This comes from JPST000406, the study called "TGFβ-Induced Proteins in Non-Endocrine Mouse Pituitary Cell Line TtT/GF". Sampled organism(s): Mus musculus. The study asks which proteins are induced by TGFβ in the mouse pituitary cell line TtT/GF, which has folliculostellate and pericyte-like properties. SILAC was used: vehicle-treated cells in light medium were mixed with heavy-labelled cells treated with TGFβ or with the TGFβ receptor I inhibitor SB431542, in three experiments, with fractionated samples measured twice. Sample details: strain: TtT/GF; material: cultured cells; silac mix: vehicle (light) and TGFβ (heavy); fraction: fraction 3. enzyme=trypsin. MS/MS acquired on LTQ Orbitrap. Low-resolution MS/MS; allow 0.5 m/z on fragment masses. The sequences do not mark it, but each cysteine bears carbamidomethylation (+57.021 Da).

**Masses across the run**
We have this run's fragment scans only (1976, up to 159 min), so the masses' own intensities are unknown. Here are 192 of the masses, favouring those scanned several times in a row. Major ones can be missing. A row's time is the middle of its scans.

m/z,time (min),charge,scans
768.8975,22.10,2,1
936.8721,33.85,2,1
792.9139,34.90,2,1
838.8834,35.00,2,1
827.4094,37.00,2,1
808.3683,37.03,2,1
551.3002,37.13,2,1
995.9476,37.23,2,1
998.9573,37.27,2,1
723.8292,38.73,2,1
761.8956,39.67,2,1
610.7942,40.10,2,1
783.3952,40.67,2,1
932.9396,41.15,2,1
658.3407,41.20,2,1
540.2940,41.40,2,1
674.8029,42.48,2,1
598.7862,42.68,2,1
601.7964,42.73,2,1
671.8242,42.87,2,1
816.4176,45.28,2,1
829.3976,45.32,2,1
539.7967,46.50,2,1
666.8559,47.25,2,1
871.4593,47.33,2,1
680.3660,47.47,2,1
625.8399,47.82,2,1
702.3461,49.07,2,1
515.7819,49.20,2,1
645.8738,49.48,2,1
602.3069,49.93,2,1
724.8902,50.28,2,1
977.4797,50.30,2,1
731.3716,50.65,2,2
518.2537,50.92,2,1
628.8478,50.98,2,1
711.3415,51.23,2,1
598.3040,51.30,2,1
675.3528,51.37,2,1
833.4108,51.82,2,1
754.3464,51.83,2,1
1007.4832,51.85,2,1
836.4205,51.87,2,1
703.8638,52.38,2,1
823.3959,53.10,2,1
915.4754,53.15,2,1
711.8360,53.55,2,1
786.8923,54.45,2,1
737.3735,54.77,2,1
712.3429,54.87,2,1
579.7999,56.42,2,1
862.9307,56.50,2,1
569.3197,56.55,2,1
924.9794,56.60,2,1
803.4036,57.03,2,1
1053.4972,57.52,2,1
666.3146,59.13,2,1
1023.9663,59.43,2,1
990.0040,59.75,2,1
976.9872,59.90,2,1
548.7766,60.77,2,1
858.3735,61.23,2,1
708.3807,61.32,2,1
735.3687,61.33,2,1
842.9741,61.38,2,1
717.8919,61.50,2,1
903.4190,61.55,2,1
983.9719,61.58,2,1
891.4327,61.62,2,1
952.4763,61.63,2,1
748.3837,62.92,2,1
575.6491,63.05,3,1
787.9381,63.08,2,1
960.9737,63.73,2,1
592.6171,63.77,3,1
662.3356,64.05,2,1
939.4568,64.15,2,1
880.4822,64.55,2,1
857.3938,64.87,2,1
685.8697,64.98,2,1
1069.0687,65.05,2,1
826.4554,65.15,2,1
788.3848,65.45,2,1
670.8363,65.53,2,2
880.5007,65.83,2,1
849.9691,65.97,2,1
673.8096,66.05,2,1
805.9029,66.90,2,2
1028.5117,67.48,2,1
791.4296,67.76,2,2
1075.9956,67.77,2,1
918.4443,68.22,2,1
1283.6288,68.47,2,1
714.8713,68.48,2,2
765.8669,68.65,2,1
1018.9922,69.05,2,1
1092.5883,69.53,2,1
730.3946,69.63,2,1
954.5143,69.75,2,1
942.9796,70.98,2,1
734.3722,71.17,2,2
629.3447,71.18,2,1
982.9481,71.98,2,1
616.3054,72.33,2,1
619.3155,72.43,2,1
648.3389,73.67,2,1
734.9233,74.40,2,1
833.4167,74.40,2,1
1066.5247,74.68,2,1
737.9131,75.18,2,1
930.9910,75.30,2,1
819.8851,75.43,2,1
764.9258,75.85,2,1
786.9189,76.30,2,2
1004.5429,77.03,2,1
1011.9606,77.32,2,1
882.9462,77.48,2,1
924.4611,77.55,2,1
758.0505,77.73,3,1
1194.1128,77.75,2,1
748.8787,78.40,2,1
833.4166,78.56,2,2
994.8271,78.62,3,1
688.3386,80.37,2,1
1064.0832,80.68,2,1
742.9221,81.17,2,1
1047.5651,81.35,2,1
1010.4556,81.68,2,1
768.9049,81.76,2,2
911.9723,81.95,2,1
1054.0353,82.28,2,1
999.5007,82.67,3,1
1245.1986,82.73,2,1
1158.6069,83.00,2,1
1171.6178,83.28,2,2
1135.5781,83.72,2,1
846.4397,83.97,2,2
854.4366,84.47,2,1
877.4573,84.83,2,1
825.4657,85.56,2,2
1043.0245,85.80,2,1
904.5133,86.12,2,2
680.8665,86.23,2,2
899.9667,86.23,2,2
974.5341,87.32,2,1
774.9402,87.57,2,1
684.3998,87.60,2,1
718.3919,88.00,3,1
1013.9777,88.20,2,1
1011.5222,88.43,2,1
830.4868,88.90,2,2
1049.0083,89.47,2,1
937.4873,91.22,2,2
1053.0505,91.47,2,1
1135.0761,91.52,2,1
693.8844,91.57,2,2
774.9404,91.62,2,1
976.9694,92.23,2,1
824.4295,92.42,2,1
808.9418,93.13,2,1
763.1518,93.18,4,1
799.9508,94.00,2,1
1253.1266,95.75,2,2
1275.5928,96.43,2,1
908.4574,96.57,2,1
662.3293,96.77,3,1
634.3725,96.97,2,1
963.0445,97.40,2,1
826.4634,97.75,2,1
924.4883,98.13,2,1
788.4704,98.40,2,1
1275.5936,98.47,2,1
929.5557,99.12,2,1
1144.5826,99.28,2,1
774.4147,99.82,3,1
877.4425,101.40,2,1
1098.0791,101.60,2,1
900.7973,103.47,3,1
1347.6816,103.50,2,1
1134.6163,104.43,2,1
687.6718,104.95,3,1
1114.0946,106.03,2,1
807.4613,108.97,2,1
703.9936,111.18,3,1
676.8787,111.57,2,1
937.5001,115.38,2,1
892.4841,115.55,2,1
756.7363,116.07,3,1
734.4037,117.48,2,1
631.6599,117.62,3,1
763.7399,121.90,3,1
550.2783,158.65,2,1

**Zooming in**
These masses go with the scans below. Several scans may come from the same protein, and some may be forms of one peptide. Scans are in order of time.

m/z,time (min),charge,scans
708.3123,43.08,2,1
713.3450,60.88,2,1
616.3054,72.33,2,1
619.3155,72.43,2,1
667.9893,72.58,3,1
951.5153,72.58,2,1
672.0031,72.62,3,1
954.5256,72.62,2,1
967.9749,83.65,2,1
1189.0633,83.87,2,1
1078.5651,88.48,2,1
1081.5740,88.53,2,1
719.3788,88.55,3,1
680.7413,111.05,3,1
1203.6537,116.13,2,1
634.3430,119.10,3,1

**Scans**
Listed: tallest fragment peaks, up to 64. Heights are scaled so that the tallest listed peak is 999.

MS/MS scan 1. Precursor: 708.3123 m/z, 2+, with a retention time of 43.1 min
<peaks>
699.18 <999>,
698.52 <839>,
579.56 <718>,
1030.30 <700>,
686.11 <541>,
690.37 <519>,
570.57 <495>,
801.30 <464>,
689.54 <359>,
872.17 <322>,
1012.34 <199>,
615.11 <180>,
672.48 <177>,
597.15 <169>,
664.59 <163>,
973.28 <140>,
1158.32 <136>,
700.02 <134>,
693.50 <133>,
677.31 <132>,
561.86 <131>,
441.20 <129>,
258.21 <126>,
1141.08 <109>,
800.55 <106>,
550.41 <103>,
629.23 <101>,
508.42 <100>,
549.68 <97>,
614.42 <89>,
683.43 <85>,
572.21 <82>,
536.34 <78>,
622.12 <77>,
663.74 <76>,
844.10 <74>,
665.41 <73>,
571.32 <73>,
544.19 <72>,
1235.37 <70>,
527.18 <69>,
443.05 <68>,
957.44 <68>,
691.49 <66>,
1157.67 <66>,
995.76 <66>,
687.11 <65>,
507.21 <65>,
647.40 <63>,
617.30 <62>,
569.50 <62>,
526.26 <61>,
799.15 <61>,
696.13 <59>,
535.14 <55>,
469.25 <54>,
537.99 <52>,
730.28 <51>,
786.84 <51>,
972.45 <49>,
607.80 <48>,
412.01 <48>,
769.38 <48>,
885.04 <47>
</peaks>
Candidates, best first:
1) AWQGTADGGMMER[Label:13C(6)]: 99%
Protein: Scaffold attachment factor B1 (Safb, D3YXK2)
Assignments: 258.21 [b2]; 441.20 [y3]; 443.05 [b4]; 526.26 [b5-H2O]; 527.18 [b5-NH3]; 544.19 [b5]; 572.21 [y4]; 579.56 [y11++]; 597.15 [b6-H2O]; 615.11 [b6]; 629.23 [y5]; 686.11 [y6]; 687.11 [y6 M+1]; 699.18 [prec-H2O++]; 730.28 [b7]; 769.38 [b8-H2O]; 801.30 [y7]; 844.10 [b9]; 872.17 [y8]; 957.44 [b10-H2O]; 973.28 [y9]; 1012.34 [y10-H2O]; 1030.30 [y10]; 1158.32 [y11]; 1235.37 [b12]

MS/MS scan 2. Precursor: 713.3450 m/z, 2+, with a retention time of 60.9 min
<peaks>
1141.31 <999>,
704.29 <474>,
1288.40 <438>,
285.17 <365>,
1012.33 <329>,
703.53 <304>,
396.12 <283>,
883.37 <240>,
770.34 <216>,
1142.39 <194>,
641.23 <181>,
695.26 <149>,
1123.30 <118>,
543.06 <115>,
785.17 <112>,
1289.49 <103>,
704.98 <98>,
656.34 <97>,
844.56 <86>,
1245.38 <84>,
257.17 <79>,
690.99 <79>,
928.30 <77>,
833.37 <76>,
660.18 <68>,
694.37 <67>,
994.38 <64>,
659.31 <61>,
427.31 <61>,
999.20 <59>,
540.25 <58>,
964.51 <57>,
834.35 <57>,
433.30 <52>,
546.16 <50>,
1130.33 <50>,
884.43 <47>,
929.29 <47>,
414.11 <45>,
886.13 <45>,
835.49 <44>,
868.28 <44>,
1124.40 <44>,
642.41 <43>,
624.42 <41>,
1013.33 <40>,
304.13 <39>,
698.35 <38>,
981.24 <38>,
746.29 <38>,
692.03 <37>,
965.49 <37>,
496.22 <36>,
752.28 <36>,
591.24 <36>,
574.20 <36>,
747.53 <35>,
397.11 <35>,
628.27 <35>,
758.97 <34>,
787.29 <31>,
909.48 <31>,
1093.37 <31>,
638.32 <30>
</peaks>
Candidates, best first:
1) HFEELETIMDR[Label:13C(6)]: 99%
Protein: SWI/SNF complex subunit SMARCC1 (Smarcc1, P97496) (or a close relative)
Assignments: 285.17 [b2]; 396.12 [b3-H2O]; 397.11 [b3-H2O M+1]; 414.11 [b3]; 540.25 [y4]; 543.06 [b4]; 641.23 [y5]; 642.41 [y5 M+1]; 656.34 [b5]; 704.29 [prec-H2O++]; 752.28 [y6-H2O]; 770.34 [y6]; 785.17 [b6]; 868.28 [b7-H2O]; 883.37 [y7]; 884.43 [y7 M+1]; 886.13 [b7]; 981.24 [b8-H2O]; 994.38 [y8-H2O]; 999.20 [b8]; 1012.33 [y8]; 1013.33 [y8 M+1]; 1123.30 [y9-H2O]; 1130.33 [b9]; 1141.31 [y9]; 1142.39 [y9 M+1]; 1245.38 [b10]; 1288.40 [y10]; 1289.49 [y10 M+1]

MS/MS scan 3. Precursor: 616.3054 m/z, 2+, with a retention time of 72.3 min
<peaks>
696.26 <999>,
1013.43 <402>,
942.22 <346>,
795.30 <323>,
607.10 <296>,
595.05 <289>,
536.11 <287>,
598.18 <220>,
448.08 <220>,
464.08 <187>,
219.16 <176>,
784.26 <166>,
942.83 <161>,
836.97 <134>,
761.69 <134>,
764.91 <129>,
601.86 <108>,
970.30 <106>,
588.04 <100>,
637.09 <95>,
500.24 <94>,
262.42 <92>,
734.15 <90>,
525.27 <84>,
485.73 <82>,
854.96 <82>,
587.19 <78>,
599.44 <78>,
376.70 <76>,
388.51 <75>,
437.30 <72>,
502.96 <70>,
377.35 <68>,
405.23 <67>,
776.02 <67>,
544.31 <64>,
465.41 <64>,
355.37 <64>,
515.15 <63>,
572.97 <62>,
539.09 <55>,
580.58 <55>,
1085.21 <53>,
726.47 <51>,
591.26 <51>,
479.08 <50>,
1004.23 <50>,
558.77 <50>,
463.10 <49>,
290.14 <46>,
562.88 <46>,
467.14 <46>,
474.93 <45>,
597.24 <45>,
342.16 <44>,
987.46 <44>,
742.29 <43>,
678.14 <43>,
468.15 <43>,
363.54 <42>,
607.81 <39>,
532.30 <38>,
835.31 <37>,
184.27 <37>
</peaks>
Candidates, best first:
1) AFAFVTFADDK: 99%
Protein: TAR DNA-binding protein 43 (Tardbp, Q921F2)
Assignments: 219.16 [b2]; 290.14 [b3]; 448.08 [y4]; 536.11 [b5]; 595.05 [y5]; 607.10 [prec-H2O++]; 637.09 [b6]; 678.14 [y6-H2O]; 696.26 [y6]; 784.26 [b7]; 795.30 [y7]; 942.22 [y8]; 970.30 [b9]; 1013.43 [y9]; 1085.21 [b10]

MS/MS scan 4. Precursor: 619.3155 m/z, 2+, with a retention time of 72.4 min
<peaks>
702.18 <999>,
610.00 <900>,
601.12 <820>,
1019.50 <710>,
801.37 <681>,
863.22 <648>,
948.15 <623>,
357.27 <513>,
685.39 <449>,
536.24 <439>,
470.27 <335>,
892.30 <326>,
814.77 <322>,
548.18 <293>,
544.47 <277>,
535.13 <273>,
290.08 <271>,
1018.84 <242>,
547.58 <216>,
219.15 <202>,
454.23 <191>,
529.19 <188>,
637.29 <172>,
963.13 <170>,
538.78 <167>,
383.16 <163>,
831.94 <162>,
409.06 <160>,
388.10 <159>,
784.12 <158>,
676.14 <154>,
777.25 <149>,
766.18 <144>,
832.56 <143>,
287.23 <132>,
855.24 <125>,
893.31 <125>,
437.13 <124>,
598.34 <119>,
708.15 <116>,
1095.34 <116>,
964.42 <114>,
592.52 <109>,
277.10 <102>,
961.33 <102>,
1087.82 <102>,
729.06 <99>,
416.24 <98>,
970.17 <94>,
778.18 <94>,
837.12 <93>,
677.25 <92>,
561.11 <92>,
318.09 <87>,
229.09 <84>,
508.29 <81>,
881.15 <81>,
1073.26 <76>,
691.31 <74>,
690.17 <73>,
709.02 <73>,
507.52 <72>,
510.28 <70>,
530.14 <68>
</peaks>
Against scan 3, this peptide measures about 6.02 Da heavier. Shared peaks include scan 3's b2, b3, b5 and b6. Moved by the same mass: that scan's y4 to 454.23, y5 to 601.12, y6 to 702.18, y7 to 801.37, y9 to 1019.50.
Candidates, best first:
1) AFAFVTFADDK[Label:13C(6)]: 99%
Protein: TAR DNA-binding protein 43 (Tardbp, Q921F2)
Assignments: 219.15 [b2]; 290.08 [b3]; 383.16 [y3]; 437.13 [b4]; 454.23 [y4]; 508.29 [a5]; 510.28 [y9++]; 536.24 [b5]; 601.12 [y5]; 610.00 [prec-H2O++]; 637.29 [b6]; 702.18 [y6]; 801.37 [y7]; 1019.50 [y9]

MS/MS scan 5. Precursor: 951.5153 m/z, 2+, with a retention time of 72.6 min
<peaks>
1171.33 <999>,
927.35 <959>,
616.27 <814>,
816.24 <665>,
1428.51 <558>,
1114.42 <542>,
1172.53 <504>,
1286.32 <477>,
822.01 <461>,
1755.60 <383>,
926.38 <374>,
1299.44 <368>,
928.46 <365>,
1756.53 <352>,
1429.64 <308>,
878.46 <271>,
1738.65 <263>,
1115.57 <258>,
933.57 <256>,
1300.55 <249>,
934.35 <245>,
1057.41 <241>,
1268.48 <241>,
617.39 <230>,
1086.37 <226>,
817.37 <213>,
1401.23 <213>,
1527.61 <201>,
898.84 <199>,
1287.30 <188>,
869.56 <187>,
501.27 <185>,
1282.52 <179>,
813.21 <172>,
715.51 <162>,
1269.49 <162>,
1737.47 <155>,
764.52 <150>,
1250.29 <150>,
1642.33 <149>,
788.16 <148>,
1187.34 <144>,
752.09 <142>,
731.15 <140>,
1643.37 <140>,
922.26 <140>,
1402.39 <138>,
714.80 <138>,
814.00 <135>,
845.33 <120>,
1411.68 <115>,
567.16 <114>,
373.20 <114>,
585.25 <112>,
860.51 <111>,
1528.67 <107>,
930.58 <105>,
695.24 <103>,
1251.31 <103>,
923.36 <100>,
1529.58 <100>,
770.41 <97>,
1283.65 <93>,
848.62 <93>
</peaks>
Candidates, best first:
1) STSVVEQGGIQTVDQLIK: 99%
Protein: Programmed cell death 6-interacting protein (Pdcd6ip, Q9WU78)
Assignments: 373.20 [y3]; 501.27 [y4]; 585.25 [b6-H2O]; 616.27 [y5]; 617.39 [y5 M+1]; 714.80 [y13++]; 731.15 [b7]; 764.52 [y14++]; 788.16 [b8]; 816.24 [y7]; 817.37 [y7 M+1]; 845.33 [b9]; 1057.41 [y9]; 1086.37 [b11]; 1114.42 [y10]; 1115.57 [y10 M+1]; 1171.33 [y11]; 1187.34 [b12]; 1268.48 [b13-H2O]; 1269.49 [b13-H2O M+1]; 1282.52 [y12-NH3]; 1283.65 [y12-NH3 M+1]; 1286.32 [b13]; 1287.30 [b13 M+1]; 1299.44 [y12]; 1300.55 [y12 M+1]; 1428.51 [y13]; 1429.64 [y13 M+1]; 1527.61 [y14]; 1528.67 [y14 M+1]; 1738.65 [b17-NH3]; 1755.60 [b17]; 1756.53 [b17 M+1]

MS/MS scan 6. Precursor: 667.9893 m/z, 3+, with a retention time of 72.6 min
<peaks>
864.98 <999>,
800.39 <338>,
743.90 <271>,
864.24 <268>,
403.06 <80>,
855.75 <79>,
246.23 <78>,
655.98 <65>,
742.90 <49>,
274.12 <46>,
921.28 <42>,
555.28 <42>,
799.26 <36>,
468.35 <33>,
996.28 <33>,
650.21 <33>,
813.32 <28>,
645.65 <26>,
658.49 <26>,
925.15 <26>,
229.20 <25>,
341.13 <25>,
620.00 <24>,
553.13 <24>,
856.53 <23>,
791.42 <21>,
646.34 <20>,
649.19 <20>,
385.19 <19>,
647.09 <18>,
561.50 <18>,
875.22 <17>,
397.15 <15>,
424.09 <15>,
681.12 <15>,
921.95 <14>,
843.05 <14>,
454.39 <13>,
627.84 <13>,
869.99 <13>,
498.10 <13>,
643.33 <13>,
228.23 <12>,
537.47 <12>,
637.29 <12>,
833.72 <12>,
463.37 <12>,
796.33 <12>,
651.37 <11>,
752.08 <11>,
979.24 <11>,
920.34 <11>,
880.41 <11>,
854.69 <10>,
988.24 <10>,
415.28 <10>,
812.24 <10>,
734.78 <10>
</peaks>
Candidates, best first:
1) CLELFTELAEDKENYK: 99%
Protein: Heat shock protein HSP 90-alpha (Hsp90aa1, P07901)
Assignments: 274.12 [b2]; 341.13 [y5++]; 403.06 [b3]; 553.13 [y4]; 555.28 [y9++]; 620.00 [y10++]; 743.90 [y12++]; 791.42 [y13-H2O++]; 800.39 [y13++]; 864.98 [y14++]; 921.28 [y15++]; 925.15 [y7]; 996.28 [y8]

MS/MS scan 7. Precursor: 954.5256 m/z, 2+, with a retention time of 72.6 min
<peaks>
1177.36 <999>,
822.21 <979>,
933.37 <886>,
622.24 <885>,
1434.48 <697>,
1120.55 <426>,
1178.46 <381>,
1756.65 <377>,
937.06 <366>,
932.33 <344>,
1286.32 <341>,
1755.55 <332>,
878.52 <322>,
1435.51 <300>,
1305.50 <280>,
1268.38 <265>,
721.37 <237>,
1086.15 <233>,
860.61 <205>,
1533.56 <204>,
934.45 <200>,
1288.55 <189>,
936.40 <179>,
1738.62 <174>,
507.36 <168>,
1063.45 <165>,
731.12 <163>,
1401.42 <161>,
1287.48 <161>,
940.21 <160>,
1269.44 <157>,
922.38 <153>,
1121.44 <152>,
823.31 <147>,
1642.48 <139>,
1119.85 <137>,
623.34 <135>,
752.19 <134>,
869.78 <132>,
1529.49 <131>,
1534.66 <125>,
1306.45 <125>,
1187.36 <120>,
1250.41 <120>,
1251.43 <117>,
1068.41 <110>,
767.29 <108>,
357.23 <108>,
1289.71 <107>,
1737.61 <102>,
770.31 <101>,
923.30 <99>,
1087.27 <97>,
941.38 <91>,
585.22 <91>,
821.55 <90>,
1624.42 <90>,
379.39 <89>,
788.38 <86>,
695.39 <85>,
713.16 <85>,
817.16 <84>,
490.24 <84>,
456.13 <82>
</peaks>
Compared with scan 5, this peptide measures about 6.02 Da heavier. Shared peaks include that scan's b7, b11, b12, b13 and b17. Shifted by that mass: that scan's y5 to 622.24, y7 to 822.21, y9 to 1063.45, y10 to 1120.55, y11 to 1177.36.
Candidates, best first:
1) STSVVEQGGIQTVDQLIK[Label:13C(6)]: 99%
Protein: Programmed cell death 6-interacting protein (Pdcd6ip, Q9WU78)
Assignments: 456.13 [b5-H2O]; 622.24 [y5]; 623.34 [y5 M+1]; 713.16 [b7-H2O]; 721.37 [y6]; 731.12 [b7]; 767.29 [y14++]; 817.16 [a9 or y15++]; 822.21 [y7]; 823.31 [y7 M+1]; 932.33 [y8-H2O]; 940.21 [b10-H2O]; 941.38 [b10-H2O M+1]; 1063.45 [y9]; 1068.41 [b11-H2O]; 1086.15 [b11]; 1087.27 [b11 M+1]; 1120.55 [y10]; 1121.44 [y10 M+1]; 1177.36 [y11]; 1178.46 [y11 M+1]; 1187.36 [b12]; 1268.38 [b13-H2O]; 1269.44 [b13-H2O M+1]; 1286.32 [b13]; 1287.48 [b13 M+1]; 1305.50 [y12]; 1306.45 [y12 M+1]; 1401.42 [b14]; 1434.48 [y13]; 1435.51 [y13 M+1]; 1529.49 [b15]; 1533.56 [y14]; 1534.66 [y14 M+1]; 1624.42 [b16-H2O]; 1642.48 [b16]; 1737.61 [b17-H2O]; 1738.62 [b17-NH3]; 1755.55 [b17]; 1756.65 [b17 M+1]

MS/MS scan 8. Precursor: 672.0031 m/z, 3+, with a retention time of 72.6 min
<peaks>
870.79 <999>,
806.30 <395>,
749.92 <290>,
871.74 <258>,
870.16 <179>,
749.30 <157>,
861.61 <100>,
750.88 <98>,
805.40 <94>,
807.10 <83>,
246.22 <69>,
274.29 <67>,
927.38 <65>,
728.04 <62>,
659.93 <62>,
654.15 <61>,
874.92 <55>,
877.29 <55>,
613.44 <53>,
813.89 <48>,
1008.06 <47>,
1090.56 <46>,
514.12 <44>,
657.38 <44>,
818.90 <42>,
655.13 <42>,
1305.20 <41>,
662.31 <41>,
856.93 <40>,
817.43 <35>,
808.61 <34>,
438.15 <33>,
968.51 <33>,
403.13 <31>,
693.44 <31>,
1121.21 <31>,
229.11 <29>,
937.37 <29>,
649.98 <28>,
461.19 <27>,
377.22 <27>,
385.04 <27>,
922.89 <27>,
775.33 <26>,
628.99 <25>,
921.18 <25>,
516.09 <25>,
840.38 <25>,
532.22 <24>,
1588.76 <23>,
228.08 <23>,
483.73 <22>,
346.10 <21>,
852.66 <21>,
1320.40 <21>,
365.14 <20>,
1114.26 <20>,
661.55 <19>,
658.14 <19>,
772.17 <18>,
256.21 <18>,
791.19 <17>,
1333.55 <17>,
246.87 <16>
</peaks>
Against scan 6, this peptide measures about 12.04 Da heavier. The peaks in common include scan 6's b2 and b3. Moved by the same mass, divided by the ion's charge: that scan's y7 to 937.37, y12++ to 749.92, y13++ to 806.30, y14++ to 870.79, y15++ to 927.38.
Candidates, best first:
1) CLELFTELAEDK[Label:13C(6)]ENYK[Label:13C(6)]: 99%
Protein: Heat shock protein HSP 90-alpha (Hsp90aa1, P07901)
Assignments: 246.22 [a2]; 274.29 [b2]; 403.13 [b3]; 516.09 [b4]; 693.44 [y5]; 749.92 [y12++]; 806.30 [y13++]; 808.61 [y6]; 870.79 [y14++]; 927.38 [y15++]; 937.37 [y7]

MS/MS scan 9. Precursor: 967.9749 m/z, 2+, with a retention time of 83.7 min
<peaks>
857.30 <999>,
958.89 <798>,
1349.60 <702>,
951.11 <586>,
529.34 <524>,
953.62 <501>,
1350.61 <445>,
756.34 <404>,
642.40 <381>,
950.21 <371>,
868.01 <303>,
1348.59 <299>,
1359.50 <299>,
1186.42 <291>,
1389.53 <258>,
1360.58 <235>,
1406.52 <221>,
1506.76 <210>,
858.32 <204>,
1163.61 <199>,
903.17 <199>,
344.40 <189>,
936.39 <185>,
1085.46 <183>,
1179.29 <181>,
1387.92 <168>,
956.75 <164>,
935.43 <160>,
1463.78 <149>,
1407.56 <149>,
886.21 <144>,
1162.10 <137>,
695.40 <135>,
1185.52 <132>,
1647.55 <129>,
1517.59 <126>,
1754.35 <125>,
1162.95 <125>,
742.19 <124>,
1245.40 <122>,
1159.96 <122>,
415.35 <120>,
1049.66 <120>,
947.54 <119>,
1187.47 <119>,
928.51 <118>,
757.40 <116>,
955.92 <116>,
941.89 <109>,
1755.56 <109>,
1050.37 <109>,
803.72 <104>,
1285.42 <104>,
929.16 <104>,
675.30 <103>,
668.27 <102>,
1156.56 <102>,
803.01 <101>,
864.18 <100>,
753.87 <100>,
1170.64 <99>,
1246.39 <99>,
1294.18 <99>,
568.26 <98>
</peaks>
Candidates, best first:
1) SLDLFNCEVTNLNAYR[Label:13C(6)]: 99%
Protein: Acidic leucine-rich nuclear phosphoprotein 32 family member A (Anp32a, O35381)
Assignments: 415.35 [y3]; 529.34 [y4]; 642.40 [y5]; 753.87 [y12++]; 756.34 [y6]; 757.40 [y6 M+1]; 857.30 [y7]; 858.32 [y7 M+1]; 868.01 [y14++]; 958.89 [prec-H2O++]; 1085.46 [y9]; 1179.29 [b10]; 1245.40 [y10]; 1246.39 [y10 M+1]; 1359.50 [y11]; 1360.58 [y11 M+1]; 1389.53 [b12-NH3]; 1406.52 [b12]; 1407.56 [b12 M+1]; 1506.76 [y12]

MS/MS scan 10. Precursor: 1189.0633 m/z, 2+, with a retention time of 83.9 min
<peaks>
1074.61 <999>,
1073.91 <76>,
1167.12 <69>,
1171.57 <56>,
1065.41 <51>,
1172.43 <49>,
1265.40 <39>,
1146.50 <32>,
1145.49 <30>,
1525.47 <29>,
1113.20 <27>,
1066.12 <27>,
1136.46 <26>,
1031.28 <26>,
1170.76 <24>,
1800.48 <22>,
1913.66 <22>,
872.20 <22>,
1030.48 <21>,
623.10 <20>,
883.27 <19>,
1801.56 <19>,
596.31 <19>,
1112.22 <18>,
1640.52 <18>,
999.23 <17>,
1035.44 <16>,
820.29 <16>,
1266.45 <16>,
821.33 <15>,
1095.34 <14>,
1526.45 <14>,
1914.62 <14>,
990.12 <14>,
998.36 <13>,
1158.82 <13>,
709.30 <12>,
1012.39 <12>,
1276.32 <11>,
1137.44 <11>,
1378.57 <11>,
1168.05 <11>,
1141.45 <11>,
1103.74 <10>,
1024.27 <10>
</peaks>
Candidates, best first:
1) NDPHLCDFIETYYLSEQVK[Label:13C(6)]: 99%
Protein: Ferritin heavy chain (Fth1, P09528)
Assignments: 872.20 [y7]; 1065.41 [y17-H2O++]; 1074.61 [y17++]; 1112.22 [b9]; 1136.46 [y9]; 1137.44 [y9 M+1]; 1265.40 [y10]; 1266.45 [y10 M+1]; 1525.47 [y12]; 1526.45 [y12 M+1]; 1800.48 [y14]; 1801.56 [y14 M+1]; 1913.66 [y15]; 1914.62 [y15 M+1]

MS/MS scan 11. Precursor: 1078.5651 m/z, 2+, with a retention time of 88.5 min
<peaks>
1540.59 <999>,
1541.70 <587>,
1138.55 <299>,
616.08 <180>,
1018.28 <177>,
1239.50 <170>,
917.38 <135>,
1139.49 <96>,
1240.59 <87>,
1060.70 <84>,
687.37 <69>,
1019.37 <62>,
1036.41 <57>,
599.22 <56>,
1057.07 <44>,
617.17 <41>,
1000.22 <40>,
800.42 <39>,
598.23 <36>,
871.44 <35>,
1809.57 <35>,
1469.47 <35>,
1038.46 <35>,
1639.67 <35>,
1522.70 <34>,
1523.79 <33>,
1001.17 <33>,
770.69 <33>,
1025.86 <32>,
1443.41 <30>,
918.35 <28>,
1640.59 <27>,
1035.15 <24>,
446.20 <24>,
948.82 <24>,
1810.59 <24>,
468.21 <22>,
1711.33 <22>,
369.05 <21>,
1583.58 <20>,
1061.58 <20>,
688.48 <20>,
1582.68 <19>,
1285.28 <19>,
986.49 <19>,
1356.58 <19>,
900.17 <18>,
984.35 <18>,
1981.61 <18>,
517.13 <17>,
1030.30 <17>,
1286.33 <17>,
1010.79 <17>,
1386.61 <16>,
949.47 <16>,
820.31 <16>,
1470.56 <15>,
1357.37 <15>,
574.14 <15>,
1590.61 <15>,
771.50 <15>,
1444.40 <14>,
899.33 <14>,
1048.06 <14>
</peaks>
Candidates, best first:
1) MQEQVPGFTPGLAILQVGDR: 99%
Protein: C-1-tetrahydrofolate synthase, cytoplasmic (Mthfd1, Q922D8)
Assignments: 446.20 [y4]; 574.14 [y5]; 598.23 [b5-H2O]; 599.22 [b5-NH3]; 616.08 [b5]; 617.17 [b5 M+1]; 687.37 [y6]; 688.48 [y6 M+1]; 770.69 [y15++]; 800.42 [y7]; 871.44 [y8]; 917.38 [b8]; 918.35 [b8 M+1]; 948.82 [y18++]; 1000.22 [b9-H2O]; 1018.28 [b9]; 1019.37 [b9 M+1]; 1138.55 [y11]; 1139.49 [y11 M+1]; 1239.50 [y12]; 1240.59 [y12 M+1]; 1356.58 [b13]; 1469.47 [b14]; 1470.56 [b14 M+1]; 1522.70 [y15-H2O]; 1540.59 [y15]; 1541.70 [y15 M+1]; 1582.68 [b15]; 1583.58 [b15 M+1]; 1639.67 [y16]; 1640.59 [y16 M+1]; 1809.57 [b17]; 1810.59 [b17 M+1]

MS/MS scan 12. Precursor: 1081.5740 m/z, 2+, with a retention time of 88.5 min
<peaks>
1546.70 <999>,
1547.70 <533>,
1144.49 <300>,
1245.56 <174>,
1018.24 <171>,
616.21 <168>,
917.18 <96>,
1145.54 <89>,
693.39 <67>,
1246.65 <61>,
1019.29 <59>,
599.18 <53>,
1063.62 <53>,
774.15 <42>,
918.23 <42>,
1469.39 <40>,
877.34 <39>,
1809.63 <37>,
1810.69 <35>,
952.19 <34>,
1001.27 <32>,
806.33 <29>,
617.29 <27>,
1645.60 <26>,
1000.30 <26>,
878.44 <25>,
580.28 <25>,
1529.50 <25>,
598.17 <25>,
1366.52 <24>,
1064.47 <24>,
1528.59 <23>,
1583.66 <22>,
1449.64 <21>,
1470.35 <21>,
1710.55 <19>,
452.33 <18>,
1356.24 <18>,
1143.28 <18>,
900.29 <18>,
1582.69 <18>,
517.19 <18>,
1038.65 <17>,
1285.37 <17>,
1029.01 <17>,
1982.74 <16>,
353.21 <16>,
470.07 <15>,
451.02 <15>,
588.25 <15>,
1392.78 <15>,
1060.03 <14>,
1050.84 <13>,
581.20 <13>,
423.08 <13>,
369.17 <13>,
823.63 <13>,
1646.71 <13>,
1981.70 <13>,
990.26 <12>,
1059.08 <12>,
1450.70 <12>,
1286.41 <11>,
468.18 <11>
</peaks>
Relative to scan 11, the neutral mass is about 6.02 Da heavier. The peaks in common include scan 11's b5, b8, b9, b14, b15 and b17. Moved by the same mass: that scan's y5 to 580.28, y6 to 693.39, y7 to 806.33, y8 to 877.34, y11 to 1144.49.
Candidates, best first:
1) MQEQVPGFTPGLAILQVGDR[Label:13C(6)]: 99%
Protein: C-1-tetrahydrofolate synthase, cytoplasmic (Mthfd1, Q922D8)
Assignments: 580.28 [y5]; 598.17 [b5-H2O]; 599.18 [b5-NH3]; 616.21 [b5]; 617.29 [b5 M+1]; 693.39 [y6]; 774.15 [y15++]; 806.33 [y7]; 877.34 [y8]; 878.44 [y8 M+1]; 917.18 [b8]; 918.23 [b8 M+1]; 952.19 [y18++]; 1000.30 [b9-H2O]; 1001.27 [b9-NH3]; 1018.24 [b9]; 1019.29 [b9 M+1]; 1144.49 [y11]; 1145.54 [y11 M+1]; 1245.56 [y12]; 1246.65 [y12 M+1]; 1449.64 [y14]; 1450.70 [y14 M+1]; 1469.39 [b14]; 1470.35 [b14 M+1]; 1528.59 [y15-H2O]; 1546.70 [y15]; 1547.70 [y15 M+1]; 1582.69 [b15]; 1583.66 [b15 M+1]; 1645.60 [y16]; 1646.71 [y16 M+1]; 1809.63 [b17]; 1810.69 [b17 M+1]

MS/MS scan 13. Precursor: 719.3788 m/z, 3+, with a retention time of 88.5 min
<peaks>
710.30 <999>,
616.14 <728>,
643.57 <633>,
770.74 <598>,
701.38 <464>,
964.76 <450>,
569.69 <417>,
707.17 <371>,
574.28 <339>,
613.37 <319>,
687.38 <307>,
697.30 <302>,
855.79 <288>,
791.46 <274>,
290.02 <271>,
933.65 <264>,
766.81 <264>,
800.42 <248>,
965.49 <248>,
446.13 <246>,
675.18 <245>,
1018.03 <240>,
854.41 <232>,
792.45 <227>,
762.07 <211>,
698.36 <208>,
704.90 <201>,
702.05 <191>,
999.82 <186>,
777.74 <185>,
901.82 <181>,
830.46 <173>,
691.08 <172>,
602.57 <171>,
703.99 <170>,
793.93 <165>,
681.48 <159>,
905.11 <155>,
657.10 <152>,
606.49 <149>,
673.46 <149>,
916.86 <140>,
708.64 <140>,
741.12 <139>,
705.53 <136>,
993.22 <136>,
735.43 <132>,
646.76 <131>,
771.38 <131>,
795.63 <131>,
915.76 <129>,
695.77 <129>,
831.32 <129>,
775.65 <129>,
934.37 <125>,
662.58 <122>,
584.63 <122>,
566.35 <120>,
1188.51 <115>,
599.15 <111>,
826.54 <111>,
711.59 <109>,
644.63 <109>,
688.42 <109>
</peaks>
The same neutral mass as scan 11, at another charge and at about the same time. Recurring here: scan 11's b5, y4, y5, y6, y7 and y15++.
Candidates, best first:
1) MQEQVPGFTPGLAILQVGDR: 90%
Protein: C-1-tetrahydrofolate synthase, cytoplasmic (Mthfd1, Q922D8)
Assignments: 290.02 [y2]; 446.13 [y4]; 569.69 [y11++]; 574.28 [y5]; 599.15 [b5-NH3]; 616.14 [b5]; 643.57 [b12++]; 687.38 [y6]; 688.42 [y6 M+1]; 735.43 [b14++]; 770.74 [y15++]; 800.42 [y7]; 854.41 [y8-NH3]; 855.79 [b16++]

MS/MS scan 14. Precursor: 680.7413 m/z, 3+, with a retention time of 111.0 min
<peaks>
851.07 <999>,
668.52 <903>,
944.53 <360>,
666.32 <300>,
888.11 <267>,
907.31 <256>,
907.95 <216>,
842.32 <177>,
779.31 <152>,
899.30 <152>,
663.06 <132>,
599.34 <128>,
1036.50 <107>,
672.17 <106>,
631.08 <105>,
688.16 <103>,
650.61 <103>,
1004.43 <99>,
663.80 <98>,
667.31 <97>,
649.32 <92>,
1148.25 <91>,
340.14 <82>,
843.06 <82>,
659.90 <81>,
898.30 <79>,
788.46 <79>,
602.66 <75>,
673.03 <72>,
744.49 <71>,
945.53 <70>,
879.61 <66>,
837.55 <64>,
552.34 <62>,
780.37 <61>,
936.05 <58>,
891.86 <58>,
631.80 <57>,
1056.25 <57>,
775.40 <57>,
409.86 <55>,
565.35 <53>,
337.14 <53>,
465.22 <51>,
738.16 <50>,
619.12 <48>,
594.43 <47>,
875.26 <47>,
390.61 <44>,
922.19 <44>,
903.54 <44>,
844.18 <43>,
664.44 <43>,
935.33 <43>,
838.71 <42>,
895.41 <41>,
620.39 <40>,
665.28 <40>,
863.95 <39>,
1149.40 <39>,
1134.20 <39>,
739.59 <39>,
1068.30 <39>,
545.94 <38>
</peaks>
Candidates, best first:
1) LLLPEDPLISGLLNSQALK[Label:13C(6)]: 99%
Protein: Fatty acid synthase (Fasn, P19096)
Assignments: 337.14 [y3]; 340.14 [b3]; 465.22 [y4]; 552.34 [y5]; 649.32 [y6-NH3]; 666.32 [y6]; 667.31 [y6 M+1]; 688.16 [b13++]; 779.31 [y7]; 780.37 [y7 M+1]; 788.46 [b15++]; 842.32 [y16-NH3++ or y16-H2O++]; 851.07 [y16++]; 888.11 [b17++]; 907.31 [y17++]; 944.53 [b18++]; 1004.43 [b9]; 1036.50 [y10]

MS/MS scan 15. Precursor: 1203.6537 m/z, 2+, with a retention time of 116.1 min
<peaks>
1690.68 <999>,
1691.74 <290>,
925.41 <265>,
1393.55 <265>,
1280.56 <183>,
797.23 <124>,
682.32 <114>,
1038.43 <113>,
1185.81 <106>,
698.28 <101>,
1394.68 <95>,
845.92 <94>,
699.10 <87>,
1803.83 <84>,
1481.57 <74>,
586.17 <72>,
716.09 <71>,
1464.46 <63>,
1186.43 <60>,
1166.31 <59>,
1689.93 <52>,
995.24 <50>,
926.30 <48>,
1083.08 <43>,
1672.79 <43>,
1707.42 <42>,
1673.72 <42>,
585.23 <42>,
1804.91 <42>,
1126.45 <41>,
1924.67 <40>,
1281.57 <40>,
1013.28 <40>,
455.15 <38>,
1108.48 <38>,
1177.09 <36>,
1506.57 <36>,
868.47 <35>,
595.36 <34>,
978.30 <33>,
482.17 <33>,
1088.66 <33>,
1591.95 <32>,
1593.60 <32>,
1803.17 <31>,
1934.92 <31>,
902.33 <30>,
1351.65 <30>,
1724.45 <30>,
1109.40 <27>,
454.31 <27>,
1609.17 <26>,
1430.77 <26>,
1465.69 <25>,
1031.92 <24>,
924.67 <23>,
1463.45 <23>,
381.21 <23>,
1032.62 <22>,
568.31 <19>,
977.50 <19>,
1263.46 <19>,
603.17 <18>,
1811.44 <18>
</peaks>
Candidates, best first:
1) QLTEMLPSILNQLGADSLTSLR[Label:13C(6)]: 99%
Protein: Transcription factor BTF3 (Btf3, Q64152)
Assignments: 381.21 [y3]; 455.15 [b4-NH3]; 482.17 [y4]; 585.23 [b5-H2O]; 586.17 [b5-NH3]; 595.36 [y5]; 603.17 [b5]; 682.32 [y6]; 698.28 [b6-H2O]; 716.09 [b6]; 797.23 [y7]; 845.92 [y16++]; 868.47 [y8]; 902.33 [y17++]; 925.41 [y9]; 926.30 [y9 M+1]; 995.24 [b9-H2O]; 1013.28 [b9]; 1032.62 [y19++]; 1038.43 [y10]; 1083.08 [y20++]; 1108.48 [b10-H2O]; 1126.45 [b10]; 1166.31 [y11]; 1263.46 [y12-NH3]; 1280.56 [y12]; 1281.57 [y12 M+1]; 1351.65 [b12-NH3]; 1393.55 [y13]; 1394.68 [y13 M+1]; 1463.45 [b13-H2O]; 1464.46 [b13-NH3]; 1481.57 [b13]; 1506.57 [y14]; 1593.60 [y15]; 1672.79 [y16-H2O]; 1690.68 [y16]; 1691.74 [y16 M+1]; 1803.83 [y17]; 1804.91 [y17 M+1]; 1924.67 [b18]; 1934.92 [y18]

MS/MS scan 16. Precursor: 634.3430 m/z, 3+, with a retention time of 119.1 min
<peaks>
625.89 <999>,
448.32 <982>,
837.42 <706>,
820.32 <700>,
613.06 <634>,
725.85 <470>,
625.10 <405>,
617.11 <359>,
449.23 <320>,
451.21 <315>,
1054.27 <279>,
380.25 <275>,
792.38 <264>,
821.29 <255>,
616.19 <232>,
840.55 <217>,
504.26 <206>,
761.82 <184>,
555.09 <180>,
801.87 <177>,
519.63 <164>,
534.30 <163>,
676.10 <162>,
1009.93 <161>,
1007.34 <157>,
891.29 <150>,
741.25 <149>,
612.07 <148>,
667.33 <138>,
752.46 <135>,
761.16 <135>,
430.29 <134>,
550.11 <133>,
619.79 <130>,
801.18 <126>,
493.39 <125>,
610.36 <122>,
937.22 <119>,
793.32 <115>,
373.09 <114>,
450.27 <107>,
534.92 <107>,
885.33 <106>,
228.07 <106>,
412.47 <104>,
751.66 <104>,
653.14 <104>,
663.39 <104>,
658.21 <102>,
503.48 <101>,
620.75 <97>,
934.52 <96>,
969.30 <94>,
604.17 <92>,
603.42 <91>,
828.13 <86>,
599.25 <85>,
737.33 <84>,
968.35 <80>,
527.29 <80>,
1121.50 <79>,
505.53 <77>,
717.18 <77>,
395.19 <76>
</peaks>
Candidates, best first:
1) NLATAYDNFVELVANLK[Label:13C(6)]: 99%
Protein: Programmed cell death 6-interacting protein (Pdcd6ip, Q9WU78)
Assignments: 228.07 [b2]; 380.25 [y3]; 451.21 [y4]; 505.53 [b9++]; 519.63 [y9++]; 550.11 [y5]; 555.09 [b10++]; 616.19 [b6-H2O]; 619.79 [b11++]; 663.39 [y6]; 667.33 [b12-H2O++]; 725.85 [b13++]; 751.66 [y13++]; 752.46 [b14-H2O++]; 792.38 [y7]; 793.32 [y7 M+1]; 801.87 [y14++]; 837.42 [y15++]

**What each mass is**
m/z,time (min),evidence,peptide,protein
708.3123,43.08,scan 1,AWQGTADGGMMER[Label:13C(6)],Safb
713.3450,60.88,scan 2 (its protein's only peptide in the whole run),HFEELETIMDR[Label:13C(6)],Smarcc1 (or a close relative) (rests on one peptide)
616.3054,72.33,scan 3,AFAFVTFADDK,Tardbp
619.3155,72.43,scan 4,AFAFVTFADDK[Label:13C(6)],Tardbp
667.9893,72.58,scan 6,CLELFTELAEDKENYK,Hsp90aa1
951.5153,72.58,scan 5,STSVVEQGGIQTVDQLIK,Pdcd6ip
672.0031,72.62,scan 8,CLELFTELAEDK[Label:13C(6)]ENYK[Label:13C(6)],Hsp90aa1
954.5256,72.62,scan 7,STSVVEQGGIQTVDQLIK[Label:13C(6)],Pdcd6ip
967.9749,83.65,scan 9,SLDLFNCEVTNLNAYR[Label:13C(6)],Anp32a
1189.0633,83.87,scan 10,NDPHLCDFIETYYLSEQVK[Label:13C(6)],Fth1
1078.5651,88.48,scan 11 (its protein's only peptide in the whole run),MQEQVPGFTPGLAILQVGDR,Mthfd1 (rests on one peptide)
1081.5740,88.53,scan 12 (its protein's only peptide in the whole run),MQEQVPGFTPGLAILQVGDR[Label:13C(6)],Mthfd1 (rests on one peptide)
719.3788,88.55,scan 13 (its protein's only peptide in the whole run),MQEQVPGFTPGLAILQVGDR,Mthfd1 (rests on one peptide)
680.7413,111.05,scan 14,LLLPEDPLISGLLNSQALK[Label:13C(6)],Fasn
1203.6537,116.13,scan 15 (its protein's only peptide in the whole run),QLTEMLPSILNQLGADSLTSLR[Label:13C(6)],Btf3 (rests on one peptide)
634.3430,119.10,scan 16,NLATAYDNFVELVANLK[Label:13C(6)],Pdcd6ip

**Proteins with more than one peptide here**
- Scans 5, 7 and 16: 2 peptides of Programmed cell death 6-interacting protein (Pdcd6ip, Q9WU78). These scans cover residues 421-438 and 655-671 of its 869 residues.